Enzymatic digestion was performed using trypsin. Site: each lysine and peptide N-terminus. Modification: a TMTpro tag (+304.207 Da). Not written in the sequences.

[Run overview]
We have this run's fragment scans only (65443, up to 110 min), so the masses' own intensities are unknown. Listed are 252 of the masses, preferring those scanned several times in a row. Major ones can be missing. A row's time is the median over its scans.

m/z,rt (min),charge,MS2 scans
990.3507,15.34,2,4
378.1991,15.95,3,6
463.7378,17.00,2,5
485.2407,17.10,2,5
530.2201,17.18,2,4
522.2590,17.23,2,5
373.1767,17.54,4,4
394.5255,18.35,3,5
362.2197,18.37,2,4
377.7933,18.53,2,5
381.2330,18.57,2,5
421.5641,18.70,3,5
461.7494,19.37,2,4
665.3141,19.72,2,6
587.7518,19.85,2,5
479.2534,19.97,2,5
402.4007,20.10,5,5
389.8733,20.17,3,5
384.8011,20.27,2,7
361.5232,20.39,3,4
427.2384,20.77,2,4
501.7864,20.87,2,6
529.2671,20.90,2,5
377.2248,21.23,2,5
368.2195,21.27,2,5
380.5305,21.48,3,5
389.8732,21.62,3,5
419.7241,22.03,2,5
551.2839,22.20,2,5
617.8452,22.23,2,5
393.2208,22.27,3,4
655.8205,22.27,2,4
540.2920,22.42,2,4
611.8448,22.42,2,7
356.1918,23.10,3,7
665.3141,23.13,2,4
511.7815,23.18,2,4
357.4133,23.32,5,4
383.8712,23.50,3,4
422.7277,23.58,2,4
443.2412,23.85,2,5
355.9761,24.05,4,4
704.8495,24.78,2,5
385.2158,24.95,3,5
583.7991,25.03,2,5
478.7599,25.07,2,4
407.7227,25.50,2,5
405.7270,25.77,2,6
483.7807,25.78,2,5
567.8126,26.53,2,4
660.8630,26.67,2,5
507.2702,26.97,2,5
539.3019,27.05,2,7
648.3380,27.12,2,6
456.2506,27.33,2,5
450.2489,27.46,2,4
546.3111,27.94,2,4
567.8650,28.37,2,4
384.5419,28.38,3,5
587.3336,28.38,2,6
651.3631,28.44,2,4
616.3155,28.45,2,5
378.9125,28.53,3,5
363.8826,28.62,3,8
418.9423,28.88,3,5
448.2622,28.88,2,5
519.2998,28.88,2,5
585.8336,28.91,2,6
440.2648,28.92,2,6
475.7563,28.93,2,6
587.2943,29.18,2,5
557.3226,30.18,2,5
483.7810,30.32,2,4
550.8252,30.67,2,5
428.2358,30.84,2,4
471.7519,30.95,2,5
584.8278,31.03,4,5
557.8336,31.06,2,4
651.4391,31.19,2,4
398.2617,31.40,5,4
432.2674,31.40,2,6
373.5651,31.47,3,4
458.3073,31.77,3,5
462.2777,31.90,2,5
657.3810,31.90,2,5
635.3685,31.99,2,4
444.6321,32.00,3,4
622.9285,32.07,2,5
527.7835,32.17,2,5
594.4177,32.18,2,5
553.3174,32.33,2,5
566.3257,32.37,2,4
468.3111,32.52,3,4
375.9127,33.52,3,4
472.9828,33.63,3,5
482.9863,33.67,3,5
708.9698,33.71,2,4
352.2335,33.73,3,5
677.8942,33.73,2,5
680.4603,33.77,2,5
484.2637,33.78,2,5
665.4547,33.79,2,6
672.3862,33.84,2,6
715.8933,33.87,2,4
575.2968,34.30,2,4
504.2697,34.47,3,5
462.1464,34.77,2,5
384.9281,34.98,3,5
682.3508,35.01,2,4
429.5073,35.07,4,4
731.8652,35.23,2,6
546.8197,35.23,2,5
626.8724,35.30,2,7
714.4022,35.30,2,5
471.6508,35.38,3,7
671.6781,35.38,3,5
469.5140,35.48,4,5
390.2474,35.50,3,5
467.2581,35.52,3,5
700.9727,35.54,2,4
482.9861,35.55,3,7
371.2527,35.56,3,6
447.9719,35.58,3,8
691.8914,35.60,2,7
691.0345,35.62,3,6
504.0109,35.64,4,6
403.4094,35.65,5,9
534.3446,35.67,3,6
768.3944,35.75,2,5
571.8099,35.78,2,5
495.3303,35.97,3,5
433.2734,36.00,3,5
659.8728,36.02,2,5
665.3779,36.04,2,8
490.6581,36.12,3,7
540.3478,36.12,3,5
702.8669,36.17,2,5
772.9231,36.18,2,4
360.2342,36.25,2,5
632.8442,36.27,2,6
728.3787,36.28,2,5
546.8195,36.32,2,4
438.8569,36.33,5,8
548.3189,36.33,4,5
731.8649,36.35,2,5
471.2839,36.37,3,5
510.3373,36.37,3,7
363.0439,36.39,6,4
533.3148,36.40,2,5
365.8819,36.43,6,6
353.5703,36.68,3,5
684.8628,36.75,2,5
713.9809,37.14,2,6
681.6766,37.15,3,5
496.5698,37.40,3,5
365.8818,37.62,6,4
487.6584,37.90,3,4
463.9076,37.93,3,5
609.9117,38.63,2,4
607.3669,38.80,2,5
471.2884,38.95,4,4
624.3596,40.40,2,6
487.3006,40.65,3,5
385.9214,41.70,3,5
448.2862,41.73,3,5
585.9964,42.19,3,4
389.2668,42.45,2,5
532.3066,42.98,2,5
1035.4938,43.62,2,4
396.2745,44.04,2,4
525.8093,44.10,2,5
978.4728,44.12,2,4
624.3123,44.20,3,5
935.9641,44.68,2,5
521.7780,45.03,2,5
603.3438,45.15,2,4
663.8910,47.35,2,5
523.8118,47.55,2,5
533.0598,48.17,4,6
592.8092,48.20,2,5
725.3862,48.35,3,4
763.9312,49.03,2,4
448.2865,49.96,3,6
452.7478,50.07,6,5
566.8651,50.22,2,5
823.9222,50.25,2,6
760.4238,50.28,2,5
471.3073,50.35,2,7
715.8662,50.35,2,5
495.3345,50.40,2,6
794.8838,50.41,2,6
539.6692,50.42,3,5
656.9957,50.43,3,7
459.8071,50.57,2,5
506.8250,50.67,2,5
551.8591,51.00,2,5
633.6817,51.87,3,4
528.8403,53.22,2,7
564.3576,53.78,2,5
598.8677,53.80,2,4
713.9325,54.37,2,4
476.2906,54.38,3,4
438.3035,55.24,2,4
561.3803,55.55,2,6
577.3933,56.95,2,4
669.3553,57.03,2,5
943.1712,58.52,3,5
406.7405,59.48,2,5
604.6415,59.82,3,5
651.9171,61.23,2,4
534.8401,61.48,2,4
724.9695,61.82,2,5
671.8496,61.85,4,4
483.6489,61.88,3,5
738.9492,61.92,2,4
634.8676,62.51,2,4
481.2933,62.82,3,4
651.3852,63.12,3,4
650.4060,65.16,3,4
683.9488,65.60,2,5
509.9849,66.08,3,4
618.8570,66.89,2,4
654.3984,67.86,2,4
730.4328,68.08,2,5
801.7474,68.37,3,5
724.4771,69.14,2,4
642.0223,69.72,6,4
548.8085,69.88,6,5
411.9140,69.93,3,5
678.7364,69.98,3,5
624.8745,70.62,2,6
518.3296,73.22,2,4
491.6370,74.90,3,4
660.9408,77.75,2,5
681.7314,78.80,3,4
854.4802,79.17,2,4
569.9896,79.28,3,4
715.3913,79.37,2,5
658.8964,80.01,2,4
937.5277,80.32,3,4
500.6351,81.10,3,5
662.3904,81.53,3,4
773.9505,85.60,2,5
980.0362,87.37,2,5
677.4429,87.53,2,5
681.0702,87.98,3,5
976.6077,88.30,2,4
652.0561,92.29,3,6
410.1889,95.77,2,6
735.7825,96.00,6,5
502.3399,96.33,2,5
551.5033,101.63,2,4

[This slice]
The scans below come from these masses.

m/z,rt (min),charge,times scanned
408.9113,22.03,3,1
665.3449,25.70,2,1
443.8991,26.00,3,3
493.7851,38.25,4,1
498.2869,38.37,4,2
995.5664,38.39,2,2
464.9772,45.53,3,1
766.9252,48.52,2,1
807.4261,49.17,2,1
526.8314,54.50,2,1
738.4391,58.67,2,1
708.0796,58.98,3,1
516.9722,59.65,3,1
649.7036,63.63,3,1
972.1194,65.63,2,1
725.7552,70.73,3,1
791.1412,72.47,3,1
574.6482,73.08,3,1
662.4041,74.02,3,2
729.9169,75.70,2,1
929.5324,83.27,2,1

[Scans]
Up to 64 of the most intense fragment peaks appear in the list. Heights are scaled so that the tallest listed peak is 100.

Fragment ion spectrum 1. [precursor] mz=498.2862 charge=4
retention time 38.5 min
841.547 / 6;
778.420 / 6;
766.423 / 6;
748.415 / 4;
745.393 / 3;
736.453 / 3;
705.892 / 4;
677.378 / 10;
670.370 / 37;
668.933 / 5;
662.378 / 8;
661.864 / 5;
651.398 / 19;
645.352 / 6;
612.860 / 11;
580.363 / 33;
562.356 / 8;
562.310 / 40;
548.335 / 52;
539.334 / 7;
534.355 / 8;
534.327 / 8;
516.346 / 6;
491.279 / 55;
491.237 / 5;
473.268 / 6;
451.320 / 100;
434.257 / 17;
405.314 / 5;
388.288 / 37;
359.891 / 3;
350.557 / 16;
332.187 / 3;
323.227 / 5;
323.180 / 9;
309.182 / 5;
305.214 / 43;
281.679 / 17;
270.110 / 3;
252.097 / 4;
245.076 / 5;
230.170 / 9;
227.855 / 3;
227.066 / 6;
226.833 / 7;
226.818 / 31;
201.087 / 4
Assigned peaks:
201.09 internal AE
227.07 internal ED-H2O
245.08 internal ED
281.68 y2-H2O++
305.21 intact tag
434.26 b1
451.32 y1
473.27 b2-H2O
491.28 b2
516.35 internal TK-H2O
534.33 a3
534.36 internal TK
539.33 b5-H2O++
548.34 b5++
562.31 b3
562.36 y2-H2O
580.36 y2
612.86 b6++
645.35 b4-H2O
651.40 y3
661.86 b7-NH3++
670.37 b7++
677.38 internal KED
705.89 b8++
748.42 y4-H2O
766.42 y4
First choice: EGATKEDAEK [0.99]

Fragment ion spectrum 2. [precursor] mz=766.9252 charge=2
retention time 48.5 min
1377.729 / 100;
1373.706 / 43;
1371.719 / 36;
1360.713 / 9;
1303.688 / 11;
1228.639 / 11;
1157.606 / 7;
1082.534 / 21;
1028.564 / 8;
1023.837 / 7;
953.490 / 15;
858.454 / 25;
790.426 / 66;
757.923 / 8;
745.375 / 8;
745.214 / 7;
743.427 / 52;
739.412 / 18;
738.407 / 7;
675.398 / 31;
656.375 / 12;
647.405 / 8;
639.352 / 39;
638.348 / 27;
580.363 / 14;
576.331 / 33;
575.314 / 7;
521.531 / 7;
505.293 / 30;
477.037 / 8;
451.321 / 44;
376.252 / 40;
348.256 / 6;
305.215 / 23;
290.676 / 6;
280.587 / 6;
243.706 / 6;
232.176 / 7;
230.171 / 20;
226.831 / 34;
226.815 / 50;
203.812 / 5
Assigned peaks:
305.22 intact tag
348.26 a1
376.25 b1
451.32 y1
505.29 b2
576.33 b3
580.36 y2
647.41 a4
675.40 b4
743.43 y3
757.92 precursor-H2O++
790.43 b5
858.45 y4
953.49 b6
1028.56 y6
1082.53 b7
1157.61 y7
First choice: AEAVDYQ[+0.9840]K [0.99]

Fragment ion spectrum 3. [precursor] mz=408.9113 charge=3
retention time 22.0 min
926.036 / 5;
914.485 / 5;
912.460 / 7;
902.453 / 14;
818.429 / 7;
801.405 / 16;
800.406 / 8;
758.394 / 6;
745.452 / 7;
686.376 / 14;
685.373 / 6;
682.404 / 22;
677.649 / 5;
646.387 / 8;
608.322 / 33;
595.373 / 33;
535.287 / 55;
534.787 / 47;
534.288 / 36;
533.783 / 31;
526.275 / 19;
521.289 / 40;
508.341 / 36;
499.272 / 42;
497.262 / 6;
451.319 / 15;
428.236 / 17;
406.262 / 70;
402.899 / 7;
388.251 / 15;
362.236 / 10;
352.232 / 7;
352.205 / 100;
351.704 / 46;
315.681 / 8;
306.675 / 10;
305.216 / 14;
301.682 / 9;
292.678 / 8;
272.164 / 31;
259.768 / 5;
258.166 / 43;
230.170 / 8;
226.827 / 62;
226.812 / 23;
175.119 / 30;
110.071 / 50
Assigned peaks: no ion series assigned
First choice: not identified

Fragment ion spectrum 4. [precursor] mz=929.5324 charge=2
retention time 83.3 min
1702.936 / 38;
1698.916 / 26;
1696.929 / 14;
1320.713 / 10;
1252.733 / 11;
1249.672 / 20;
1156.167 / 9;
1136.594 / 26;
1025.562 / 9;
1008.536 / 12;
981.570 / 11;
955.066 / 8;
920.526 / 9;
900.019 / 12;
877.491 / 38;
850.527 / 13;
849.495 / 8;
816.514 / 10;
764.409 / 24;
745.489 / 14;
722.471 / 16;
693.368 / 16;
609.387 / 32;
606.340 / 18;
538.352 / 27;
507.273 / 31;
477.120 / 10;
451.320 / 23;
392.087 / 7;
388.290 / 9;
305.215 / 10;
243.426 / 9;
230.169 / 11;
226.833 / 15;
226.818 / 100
Assigned peaks:
305.22 intact tag
451.32 y1
507.27 b2
538.35 y2
606.34 b3
609.39 y3
693.37 b4
722.47 y4
764.41 b5
849.50 a6
850.53 y5
877.49 b6
920.53 precursor-H2O++
981.57 y6
1008.54 b7
1136.59 b8
1249.67 b9
1252.73 y9
1320.71 b10
First choice: SDVSALMQLASK [0.99]

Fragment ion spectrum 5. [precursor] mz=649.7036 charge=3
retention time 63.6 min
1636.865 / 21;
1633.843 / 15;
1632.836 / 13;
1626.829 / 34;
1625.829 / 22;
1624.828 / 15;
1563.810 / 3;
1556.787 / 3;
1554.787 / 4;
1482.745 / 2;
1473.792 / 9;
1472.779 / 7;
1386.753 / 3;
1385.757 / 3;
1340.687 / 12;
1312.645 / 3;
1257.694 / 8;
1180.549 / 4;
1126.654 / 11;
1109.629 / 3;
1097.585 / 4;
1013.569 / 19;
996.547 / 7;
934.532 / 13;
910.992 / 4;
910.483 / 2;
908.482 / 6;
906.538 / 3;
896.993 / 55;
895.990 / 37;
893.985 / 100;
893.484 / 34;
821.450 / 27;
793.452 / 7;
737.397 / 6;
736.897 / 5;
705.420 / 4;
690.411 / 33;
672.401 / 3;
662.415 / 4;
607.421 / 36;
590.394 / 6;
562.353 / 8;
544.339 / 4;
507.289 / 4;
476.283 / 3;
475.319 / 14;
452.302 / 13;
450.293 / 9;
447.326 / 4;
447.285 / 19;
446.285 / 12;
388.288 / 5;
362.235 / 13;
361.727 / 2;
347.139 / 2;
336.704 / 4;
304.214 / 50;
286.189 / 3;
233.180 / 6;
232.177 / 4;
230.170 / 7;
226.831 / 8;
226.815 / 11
Assigned peaks:
304.21 y2++
347.14 internal SQM
361.73 y3++
362.24 b1
447.33 a2
475.32 b2
507.29 y6++
544.34 b3-H2O
562.35 b3
590.39 y2-NH3
607.42 y2
662.42 a4
672.40 b4-H2O
690.41 b4
705.42 y3-NH3
736.90 y10++
737.40 y10++ iso1
793.45 a5
821.45 b5
906.54 a6
934.53 b6
996.55 y6-NH3
1013.57 y6
1109.63 y7-NH3
1126.65 y7
1257.69 y8
1340.69 b10
1385.76 y9
1386.75 y9 iso1
1472.78 y10
1473.79 y10 iso1
First choice: GISQMIYGADKR [0.99]

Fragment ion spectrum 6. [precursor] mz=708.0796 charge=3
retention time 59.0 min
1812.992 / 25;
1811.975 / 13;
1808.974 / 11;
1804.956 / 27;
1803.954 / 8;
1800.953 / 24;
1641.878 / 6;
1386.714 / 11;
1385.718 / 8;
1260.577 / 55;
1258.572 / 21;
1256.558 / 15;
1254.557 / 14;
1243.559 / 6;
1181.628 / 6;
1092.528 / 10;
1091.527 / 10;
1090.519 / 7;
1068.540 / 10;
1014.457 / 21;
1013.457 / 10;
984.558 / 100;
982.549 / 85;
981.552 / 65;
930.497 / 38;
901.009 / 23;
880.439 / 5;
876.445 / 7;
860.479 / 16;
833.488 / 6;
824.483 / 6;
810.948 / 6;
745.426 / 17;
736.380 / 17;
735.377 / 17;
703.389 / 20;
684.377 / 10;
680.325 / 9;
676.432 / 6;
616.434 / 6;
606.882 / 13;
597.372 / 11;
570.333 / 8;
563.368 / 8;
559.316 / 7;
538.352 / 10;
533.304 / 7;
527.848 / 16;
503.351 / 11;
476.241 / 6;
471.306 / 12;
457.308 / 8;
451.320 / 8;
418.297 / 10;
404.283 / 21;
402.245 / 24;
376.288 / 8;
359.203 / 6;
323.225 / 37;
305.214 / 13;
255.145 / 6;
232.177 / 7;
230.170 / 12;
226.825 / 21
Assigned peaks:
305.21 intact tag
471.31 b3++
527.85 b4++
563.37 b5++
570.33 y5
606.88 b6++
684.38 y6
1068.54 y10
1181.63 y11
1385.72 y13
1386.71 y13 iso1
First choice: KGFLASPENPQGIR [0.90]
Likely co-fragmented peptide: MEDAFDVQR (2+, m/z 707.85): y3 402.25, b3 680.33, y6 735.38, b6 1013.46

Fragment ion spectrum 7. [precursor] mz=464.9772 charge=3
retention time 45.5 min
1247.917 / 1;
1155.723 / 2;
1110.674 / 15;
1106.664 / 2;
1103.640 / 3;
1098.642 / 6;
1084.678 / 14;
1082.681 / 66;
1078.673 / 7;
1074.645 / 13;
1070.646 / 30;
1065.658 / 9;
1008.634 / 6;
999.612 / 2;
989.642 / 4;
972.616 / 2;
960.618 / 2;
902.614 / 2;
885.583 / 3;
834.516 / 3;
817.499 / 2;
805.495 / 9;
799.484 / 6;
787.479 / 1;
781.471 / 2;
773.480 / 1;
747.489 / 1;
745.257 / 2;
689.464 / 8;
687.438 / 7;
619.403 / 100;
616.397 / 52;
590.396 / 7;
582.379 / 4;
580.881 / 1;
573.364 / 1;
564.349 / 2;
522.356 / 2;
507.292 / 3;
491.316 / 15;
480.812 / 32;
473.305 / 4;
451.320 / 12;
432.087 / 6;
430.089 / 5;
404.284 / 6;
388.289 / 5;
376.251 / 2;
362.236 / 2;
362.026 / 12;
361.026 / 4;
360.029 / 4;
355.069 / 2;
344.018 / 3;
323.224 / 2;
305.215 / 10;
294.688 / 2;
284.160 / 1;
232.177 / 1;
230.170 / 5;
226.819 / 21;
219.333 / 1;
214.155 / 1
Assigned peaks:
305.22 intact tag
404.28 b1
451.32 y1
473.31 b2-H2O
491.32 b2
590.40 y2-NH3
687.44 b4
689.46 y3-NH3
885.58 y5-NH3
902.61 y5
972.62 y6-NH3
989.64 y6
First choice: VSPVVRK [0.90]

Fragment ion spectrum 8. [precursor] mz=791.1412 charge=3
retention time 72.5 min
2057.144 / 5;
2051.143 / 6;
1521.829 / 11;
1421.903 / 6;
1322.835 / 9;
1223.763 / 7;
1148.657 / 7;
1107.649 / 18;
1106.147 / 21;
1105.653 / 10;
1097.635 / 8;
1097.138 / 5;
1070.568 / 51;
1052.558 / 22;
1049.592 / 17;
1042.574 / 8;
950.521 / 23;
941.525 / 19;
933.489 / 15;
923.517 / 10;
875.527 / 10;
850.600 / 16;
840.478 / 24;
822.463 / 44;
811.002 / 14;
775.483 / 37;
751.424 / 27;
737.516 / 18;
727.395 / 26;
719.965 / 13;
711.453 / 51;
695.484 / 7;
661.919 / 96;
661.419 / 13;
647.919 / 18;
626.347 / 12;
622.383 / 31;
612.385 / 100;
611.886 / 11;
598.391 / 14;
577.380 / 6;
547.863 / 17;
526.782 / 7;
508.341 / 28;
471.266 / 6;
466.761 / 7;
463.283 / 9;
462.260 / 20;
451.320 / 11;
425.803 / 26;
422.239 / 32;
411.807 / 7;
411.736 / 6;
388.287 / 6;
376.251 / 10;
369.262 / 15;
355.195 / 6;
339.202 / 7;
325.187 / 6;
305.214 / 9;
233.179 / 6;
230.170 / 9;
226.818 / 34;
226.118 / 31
Assigned peaks:
305.21 intact tag
369.26 b1++
411.74 y5++
425.80 b2++
451.32 y1
466.76 y6-H2O++
508.34 y2
547.86 b4++
612.39 b5++
622.38 y3
661.92 b6++
711.45 b7++
737.52 b1
751.42 y4
775.48 b8++
811.00 b9++
822.46 y5
850.60 b2
875.53 b10++
933.49 y6-NH3
950.52 y6
1049.59 y7
1148.66 y8
1223.76 b5
1322.84 b6
1421.90 b7
1521.83 y11
First choice: KLPFEVVQAENGK [0.99]

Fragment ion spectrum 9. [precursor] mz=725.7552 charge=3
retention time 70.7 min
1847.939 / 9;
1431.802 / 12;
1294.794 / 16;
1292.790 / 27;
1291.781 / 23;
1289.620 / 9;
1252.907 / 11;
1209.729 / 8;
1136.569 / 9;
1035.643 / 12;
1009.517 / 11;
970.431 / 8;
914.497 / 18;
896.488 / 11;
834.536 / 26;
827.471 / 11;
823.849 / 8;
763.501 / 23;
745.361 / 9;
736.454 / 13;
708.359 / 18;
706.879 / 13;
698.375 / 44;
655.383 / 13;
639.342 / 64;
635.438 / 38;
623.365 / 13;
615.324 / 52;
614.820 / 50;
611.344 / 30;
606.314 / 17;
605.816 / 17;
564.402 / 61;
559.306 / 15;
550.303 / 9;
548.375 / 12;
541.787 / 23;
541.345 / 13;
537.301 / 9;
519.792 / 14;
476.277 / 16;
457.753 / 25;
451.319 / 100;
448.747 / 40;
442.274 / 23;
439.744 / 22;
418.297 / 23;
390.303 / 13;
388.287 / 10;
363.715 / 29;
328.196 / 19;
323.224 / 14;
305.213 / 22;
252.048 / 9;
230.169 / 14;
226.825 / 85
Assigned peaks:
305.21 intact tag
328.20 b3++
363.72 b4++
442.27 b1
448.75 b6-H2O++
451.32 y1
457.75 b6++
541.35 b2
541.79 b7-H2O++
564.40 y2
605.82 b8-H2O++
606.31 b8-NH3++
614.82 b8++
615.32 b8++ iso1
635.44 y3
655.38 b3
698.38 b10-NH3++
706.88 b10++
763.50 y4
827.47 b5
834.54 y5
896.49 b6-H2O
914.50 b6
1431.80 y10-H2O
First choice: HVNATSWQLAQALK [0.99]

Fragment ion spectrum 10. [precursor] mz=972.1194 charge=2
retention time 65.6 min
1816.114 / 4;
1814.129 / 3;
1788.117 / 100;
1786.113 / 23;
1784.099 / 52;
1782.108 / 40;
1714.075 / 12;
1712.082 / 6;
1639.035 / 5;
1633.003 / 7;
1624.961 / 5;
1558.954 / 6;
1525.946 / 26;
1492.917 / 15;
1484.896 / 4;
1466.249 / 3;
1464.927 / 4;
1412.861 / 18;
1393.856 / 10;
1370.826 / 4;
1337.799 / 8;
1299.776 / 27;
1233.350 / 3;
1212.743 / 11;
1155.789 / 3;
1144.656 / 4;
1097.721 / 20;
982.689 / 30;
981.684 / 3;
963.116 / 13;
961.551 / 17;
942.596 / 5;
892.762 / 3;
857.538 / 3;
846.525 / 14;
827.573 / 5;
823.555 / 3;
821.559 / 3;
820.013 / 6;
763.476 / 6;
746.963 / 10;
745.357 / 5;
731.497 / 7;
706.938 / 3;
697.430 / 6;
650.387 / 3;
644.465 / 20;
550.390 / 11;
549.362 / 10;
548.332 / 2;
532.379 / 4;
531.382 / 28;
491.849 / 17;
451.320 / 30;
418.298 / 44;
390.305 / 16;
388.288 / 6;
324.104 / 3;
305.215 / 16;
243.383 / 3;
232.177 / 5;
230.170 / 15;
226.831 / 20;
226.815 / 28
Assigned peaks:
305.22 intact tag
390.31 a1
418.30 b1
451.32 y1
531.38 b2
532.38 y2-H2O
548.33 internal DK
549.36 y4++
550.39 y2
644.47 b3
650.39 y6++
697.43 b7++
706.94 y7++
731.50 b4
746.96 b8++
763.48 y8++
846.53 b5
961.55 b6
963.12 precursor-H2O++
982.69 y3
1097.72 y4
1212.74 y5
1299.78 y6
1393.86 b7
1412.86 y7
1464.93 a8
1492.92 b8
1525.95 y8
First choice: IILSDDKVK [0.99]

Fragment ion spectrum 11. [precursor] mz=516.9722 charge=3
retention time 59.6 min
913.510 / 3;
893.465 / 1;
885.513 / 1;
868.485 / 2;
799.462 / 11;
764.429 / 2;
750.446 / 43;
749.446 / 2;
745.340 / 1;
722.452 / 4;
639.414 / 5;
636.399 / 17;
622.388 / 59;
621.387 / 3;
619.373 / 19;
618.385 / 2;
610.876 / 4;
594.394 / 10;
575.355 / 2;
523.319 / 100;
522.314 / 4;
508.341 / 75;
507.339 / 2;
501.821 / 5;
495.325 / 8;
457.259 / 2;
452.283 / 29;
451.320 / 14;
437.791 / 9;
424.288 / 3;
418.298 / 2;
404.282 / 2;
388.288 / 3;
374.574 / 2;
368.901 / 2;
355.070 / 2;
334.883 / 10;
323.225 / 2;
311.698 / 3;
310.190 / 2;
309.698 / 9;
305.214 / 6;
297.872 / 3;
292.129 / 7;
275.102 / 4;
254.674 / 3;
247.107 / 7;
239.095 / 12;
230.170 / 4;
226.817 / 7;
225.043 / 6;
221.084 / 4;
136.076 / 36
Assigned peaks:
136.08 Imm-Y
254.67 y2++
292.13 internal QY
305.21 intact tag
310.19 y3-NH3++
424.29 a1
451.32 y1
452.28 b1
495.33 a2
508.34 y2
523.32 b2
594.39 a3
618.39 y3-H2O
619.37 y3-NH3
622.39 b3
636.40 y3
722.45 a4
750.45 b4
799.46 y4
885.51 a5
913.51 b5
First choice: FAVQYQGK [0.99]

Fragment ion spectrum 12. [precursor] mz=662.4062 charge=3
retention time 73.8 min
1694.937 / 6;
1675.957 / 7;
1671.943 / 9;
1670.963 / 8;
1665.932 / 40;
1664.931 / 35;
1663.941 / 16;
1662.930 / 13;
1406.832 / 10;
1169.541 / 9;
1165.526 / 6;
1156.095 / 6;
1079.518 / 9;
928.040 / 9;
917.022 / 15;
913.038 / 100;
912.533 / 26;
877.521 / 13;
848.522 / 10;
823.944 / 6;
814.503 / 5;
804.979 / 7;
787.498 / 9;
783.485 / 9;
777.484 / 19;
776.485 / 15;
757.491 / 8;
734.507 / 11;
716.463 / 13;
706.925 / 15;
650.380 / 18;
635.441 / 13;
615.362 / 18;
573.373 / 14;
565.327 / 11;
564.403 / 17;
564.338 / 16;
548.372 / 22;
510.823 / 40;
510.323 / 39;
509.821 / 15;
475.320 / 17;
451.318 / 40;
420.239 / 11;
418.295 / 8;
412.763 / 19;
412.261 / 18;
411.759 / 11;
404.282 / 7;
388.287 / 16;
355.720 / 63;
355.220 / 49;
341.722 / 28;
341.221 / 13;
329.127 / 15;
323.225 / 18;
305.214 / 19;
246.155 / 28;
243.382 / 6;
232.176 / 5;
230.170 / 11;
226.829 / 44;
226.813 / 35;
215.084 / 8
Assigned peaks:
246.16 y2
305.21 intact tag
420.24 b1
565.33 b4++
573.37 y5
650.38 b6++
706.93 b7++
757.49 y7
783.49 y11++
804.98 b9-H2O++
First choice: DKYNVALITLAR [0.90]

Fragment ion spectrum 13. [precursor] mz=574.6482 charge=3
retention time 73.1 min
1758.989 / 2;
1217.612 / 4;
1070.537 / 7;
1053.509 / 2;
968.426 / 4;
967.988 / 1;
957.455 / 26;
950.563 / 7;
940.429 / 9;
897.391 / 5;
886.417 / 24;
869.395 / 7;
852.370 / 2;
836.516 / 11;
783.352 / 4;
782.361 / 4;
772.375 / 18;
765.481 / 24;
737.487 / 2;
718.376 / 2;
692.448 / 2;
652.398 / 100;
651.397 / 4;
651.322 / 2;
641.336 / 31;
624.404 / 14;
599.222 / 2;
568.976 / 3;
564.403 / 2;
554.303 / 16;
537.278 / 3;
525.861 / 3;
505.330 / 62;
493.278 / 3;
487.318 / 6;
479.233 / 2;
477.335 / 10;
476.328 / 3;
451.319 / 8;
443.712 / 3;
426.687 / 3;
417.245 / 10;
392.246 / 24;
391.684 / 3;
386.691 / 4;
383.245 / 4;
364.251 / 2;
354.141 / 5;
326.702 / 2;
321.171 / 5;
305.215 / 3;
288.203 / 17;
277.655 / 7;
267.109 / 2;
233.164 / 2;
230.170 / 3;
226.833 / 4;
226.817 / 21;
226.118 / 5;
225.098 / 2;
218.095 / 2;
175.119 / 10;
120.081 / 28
Assigned peaks:
120.08 Imm-F
175.12 y1
225.10 internal SH
267.11 internal HE
277.66 y4++
288.20 y2
305.22 intact tag
321.17 y5++
354.14 internal SHE
364.25 a1
386.69 y6++
392.25 b1
417.25 y3
443.71 y7++
477.34 a2
479.23 y8++
487.32 b2-H2O
505.33 b2
537.28 y4-NH3
554.30 y4
568.98 precursor-NH3+++
624.40 a3
641.34 y5
652.40 b3
737.49 a4
765.48 b4
772.38 y6
836.52 b5
869.40 y7-NH3
886.42 y7
940.43 y8-NH3
950.56 b6
957.46 y8
1053.51 y9-NH3
1070.54 y9
1217.61 y10
First choice: SLFLANMSHEIR [0.99]

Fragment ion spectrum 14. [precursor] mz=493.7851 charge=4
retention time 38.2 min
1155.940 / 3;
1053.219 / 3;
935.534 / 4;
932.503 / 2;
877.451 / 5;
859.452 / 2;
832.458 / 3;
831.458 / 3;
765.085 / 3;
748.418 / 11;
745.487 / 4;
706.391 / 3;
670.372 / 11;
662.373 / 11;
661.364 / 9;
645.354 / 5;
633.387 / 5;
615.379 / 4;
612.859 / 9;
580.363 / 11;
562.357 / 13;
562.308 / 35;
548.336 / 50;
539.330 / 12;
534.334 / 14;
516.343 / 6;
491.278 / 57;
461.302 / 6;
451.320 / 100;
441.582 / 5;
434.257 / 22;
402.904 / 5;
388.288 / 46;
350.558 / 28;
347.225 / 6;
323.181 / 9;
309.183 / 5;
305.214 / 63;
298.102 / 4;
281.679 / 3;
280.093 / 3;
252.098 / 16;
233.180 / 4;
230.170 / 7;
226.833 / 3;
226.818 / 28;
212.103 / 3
Against scan 1, this peptide measures about 18.00 Da lighter. Shared peaks include that scan's b1, b2, b3, b5++, b6++, b7++ and y1. Shifted by that mass: scan 1's y2 to 562.36, y3 to 633.39, y4 to 748.42.
Assigned peaks:
280.09 internal DAE[-18.0106]-H2O
281.68 y2++
298.10 internal DAE[-18.0106]
305.21 intact tag
434.26 b1
451.32 y1
491.28 b2
539.33 b5-H2O++
548.34 b5++
562.31 b3
562.36 y2
612.86 b6++
615.38 y3-H2O
633.39 y3
645.35 b4-H2O
661.36 b7-H2O++
670.37 b7++
748.42 y4
859.45 y5-H2O
877.45 y5
First choice: EGATKEDAE[-18.0106]K [0.75] or EGATKED[-18.0106]AEK [0.15] or something else [0.10]

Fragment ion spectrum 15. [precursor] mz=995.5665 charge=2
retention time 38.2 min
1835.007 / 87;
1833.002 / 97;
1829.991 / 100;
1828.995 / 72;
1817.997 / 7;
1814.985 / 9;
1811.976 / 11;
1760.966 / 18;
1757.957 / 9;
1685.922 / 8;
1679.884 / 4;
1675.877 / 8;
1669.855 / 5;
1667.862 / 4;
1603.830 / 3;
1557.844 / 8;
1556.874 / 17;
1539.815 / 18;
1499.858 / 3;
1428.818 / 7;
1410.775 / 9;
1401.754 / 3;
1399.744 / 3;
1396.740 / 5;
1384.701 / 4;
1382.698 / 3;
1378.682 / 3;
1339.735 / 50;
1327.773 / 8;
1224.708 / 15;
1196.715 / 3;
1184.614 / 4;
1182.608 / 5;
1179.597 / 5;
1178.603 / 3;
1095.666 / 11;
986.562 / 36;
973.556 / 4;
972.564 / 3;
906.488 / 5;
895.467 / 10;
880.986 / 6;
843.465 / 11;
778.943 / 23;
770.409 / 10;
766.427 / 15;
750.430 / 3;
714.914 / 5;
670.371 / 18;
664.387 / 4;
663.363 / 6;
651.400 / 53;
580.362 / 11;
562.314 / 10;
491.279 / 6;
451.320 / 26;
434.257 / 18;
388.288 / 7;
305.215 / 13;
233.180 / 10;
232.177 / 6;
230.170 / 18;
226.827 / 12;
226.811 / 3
Same neutral mass as scan 1, in a different charge state and at about the same time. Recurring here: that scan's b1, b2, b3, b7++, y1, y2, y3 and y4.
Assigned peaks:
305.22 intact tag
434.26 b1
451.32 y1
491.28 b2
562.31 b3
580.36 y2
651.40 y3
663.36 b4
664.39 y6++
670.37 b7++
714.91 y7++
750.43 y8++
766.43 y4
770.41 b9++
778.94 y9++
895.47 y5
986.56 precursor-H2O++
1095.67 b5
1196.72 a6
1224.71 b6
1327.77 y6
1339.74 b7
1410.78 b8
1428.82 y7
1499.86 y8
1539.82 b9
1556.87 y9
First choice: EGATKEDAEK [0.99]

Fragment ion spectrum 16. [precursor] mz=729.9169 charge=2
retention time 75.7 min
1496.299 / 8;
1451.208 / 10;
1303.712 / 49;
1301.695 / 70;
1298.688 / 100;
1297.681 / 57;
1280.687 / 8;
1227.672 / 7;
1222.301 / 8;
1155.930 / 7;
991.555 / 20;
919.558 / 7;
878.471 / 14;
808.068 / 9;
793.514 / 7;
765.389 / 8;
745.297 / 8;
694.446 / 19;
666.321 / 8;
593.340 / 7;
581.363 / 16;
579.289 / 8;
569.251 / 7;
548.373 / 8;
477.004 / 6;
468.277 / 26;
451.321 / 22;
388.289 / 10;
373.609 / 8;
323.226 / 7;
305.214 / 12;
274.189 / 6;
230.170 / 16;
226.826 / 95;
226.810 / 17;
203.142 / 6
Assigned peaks:
305.21 intact tag
468.28 b1
579.29 y5
581.36 b2
666.32 y6
694.45 b3
765.39 y7
793.51 b4
878.47 y8
919.56 b6-H2O
991.56 y9
First choice: YIIVSGFAER [0.99]

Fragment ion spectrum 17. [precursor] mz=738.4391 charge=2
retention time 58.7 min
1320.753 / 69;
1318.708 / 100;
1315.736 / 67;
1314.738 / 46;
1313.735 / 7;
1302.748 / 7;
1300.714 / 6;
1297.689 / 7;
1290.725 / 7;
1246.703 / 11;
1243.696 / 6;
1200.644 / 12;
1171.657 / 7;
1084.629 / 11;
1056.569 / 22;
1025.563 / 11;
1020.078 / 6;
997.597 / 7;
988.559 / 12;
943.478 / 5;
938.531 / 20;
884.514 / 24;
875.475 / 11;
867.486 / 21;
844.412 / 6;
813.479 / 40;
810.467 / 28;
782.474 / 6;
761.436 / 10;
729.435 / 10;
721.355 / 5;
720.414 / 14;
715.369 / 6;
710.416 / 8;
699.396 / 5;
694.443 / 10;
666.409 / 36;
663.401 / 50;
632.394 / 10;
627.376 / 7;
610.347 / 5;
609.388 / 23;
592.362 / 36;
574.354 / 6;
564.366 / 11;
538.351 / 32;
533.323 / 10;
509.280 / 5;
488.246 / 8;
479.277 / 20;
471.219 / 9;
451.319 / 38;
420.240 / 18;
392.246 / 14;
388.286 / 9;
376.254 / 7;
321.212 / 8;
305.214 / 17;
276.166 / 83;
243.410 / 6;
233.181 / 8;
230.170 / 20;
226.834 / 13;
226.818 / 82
Assigned peaks:
305.21 intact tag
392.25 b1
451.32 y1
479.28 b2
538.35 y2
564.37 a3
574.35 b3-H2O
592.36 b3
609.39 y3
663.40 b4
666.41 y4
729.44 precursor-H2O++
782.47 a5
810.47 b5
813.48 y5
867.49 b6
884.51 y6
938.53 b7
997.60 y7
1025.56 b8
1084.63 y8
First choice: SSLAFGASK [0.99]

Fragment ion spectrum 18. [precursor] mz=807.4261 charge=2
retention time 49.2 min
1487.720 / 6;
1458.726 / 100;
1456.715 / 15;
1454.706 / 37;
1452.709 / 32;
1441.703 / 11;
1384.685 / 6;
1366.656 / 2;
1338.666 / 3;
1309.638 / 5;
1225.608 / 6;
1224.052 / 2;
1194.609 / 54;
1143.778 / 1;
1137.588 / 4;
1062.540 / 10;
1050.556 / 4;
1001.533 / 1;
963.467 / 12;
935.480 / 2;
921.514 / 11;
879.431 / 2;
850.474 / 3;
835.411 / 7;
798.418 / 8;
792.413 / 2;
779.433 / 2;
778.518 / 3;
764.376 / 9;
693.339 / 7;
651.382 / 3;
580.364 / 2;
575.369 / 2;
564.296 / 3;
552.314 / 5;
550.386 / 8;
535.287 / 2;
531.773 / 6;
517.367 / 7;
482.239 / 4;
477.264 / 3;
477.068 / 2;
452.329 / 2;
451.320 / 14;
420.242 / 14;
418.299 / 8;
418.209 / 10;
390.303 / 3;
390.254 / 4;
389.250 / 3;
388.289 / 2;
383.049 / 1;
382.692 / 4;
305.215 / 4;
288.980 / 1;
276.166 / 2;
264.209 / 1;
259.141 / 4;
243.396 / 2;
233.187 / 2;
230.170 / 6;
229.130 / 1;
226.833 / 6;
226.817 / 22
Assigned peaks:
259.14 y2-NH3
276.17 y2
305.22 intact tag
389.25 y3
420.24 b1
477.26 b2
535.29 y4-NH3
552.31 y4
564.30 b3
651.38 y5
693.34 b4
764.38 b5
779.43 y6
798.42 precursor-H2O++
835.41 b6
850.47 y7
921.51 y8
935.48 a7
963.47 b7
1050.56 y9
1062.54 b8
1137.59 y10
1194.61 y11
1225.61 b9
First choice: DGSEAAQVYITR [0.99]

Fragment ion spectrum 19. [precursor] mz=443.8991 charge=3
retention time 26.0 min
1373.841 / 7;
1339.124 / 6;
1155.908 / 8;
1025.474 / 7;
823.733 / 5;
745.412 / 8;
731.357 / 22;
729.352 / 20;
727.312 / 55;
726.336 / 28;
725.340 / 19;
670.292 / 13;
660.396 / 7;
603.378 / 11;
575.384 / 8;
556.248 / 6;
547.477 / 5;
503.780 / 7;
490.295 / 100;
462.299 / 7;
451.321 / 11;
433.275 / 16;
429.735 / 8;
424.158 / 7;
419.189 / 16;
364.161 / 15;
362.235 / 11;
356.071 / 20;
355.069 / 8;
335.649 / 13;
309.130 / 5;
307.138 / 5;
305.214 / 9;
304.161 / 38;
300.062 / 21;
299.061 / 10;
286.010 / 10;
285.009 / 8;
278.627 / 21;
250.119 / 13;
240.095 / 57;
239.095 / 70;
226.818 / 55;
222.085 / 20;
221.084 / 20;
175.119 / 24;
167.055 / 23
Assigned peaks:
175.12 y1
278.63 y4++
304.16 y2
305.21 intact tag
307.14 y5++
309.13 internal GGGH
335.65 y6++
362.24 b1
364.16 y7++
419.19 y3
433.28 b2
462.30 a3
490.30 b3
556.25 y4
575.38 a4
603.38 b4
660.40 b5
670.29 y6
727.31 y7
First choice: GAGLGGGHDER [0.99]

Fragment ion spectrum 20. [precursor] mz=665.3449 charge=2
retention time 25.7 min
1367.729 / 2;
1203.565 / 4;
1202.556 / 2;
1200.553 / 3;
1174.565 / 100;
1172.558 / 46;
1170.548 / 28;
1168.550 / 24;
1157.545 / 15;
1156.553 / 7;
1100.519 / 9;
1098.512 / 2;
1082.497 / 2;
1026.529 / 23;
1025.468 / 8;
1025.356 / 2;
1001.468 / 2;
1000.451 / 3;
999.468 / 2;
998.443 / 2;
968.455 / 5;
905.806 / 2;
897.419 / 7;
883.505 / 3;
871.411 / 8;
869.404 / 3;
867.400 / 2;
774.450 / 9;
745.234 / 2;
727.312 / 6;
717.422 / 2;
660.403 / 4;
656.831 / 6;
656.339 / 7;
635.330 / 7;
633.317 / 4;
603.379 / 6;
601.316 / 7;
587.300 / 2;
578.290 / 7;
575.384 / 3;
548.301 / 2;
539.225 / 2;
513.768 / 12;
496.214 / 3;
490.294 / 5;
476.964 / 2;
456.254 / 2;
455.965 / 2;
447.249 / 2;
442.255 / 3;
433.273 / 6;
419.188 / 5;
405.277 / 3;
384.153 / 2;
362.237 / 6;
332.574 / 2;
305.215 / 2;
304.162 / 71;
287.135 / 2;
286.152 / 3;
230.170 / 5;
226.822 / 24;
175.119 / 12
Same neutral mass as scan 19, at another charge and at about the same time. Recurring here: scan 19's b2, b3, b4, b5, y1, y2, y3 and y7.
Assigned peaks:
175.12 y1
286.15 y2-H2O
287.14 y2-NH3
304.16 y2
305.22 intact tag
362.24 b1
405.28 a2
419.19 y3
433.27 b2
447.25 b8-H2O++
456.25 b8++
490.29 b3
513.77 b9++
539.23 y4-NH3
575.38 a4
578.29 b10++
603.38 b4
656.34 precursor-H2O++
656.83 precursor-NH3++
660.40 b5
717.42 b6
727.31 y7
774.45 b7
897.42 y9
968.46 y10
1026.53 b9
First choice: GAGLGGGHDER [0.99]

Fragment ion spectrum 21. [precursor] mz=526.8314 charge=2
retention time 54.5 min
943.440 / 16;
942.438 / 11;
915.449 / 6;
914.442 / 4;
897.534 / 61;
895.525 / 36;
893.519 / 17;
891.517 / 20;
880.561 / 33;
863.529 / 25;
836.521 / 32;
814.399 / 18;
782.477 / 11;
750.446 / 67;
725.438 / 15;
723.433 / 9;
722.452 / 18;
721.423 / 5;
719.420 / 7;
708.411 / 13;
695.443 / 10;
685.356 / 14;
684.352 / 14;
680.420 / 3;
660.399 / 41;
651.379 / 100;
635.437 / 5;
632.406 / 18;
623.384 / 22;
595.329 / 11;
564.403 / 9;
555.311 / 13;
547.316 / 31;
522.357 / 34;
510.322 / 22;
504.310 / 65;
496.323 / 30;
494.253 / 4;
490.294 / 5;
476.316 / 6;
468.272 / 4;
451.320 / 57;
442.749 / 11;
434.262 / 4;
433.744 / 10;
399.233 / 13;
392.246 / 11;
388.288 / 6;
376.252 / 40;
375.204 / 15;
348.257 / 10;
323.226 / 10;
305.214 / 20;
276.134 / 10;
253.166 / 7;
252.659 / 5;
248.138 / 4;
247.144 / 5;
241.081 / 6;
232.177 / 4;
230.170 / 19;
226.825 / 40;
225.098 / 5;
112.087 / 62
Assigned peaks: no ion series assigned
First choice: no peptide assigned

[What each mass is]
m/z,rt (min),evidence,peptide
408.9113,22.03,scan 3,no label
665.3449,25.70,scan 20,GAGLGGGHDER
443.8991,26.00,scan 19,GAGLGGGHDER
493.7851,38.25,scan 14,EGATKEDAE[-18.0106]K (site uncertain)
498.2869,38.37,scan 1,EGATKEDAEK
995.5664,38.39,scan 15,EGATKEDAEK
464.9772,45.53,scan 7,VSPVVRK
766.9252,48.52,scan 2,AEAVDYQ[+0.9840]K
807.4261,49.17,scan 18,DGSEAAQVYITR
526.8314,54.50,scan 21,no label
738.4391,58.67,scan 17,SSLAFGASK
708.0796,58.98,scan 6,KGFLASPENPQGIR
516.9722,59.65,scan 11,FAVQYQGK
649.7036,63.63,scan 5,GISQMIYGADKR
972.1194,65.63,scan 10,IILSDDKVK
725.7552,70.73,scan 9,HVNATSWQLAQALK
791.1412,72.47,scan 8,KLPFEVVQAENGK
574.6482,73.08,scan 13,SLFLANMSHEIR
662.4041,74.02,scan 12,DKYNVALITLAR
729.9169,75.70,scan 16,YIIVSGFAER
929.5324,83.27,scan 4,SDVSALMQLASK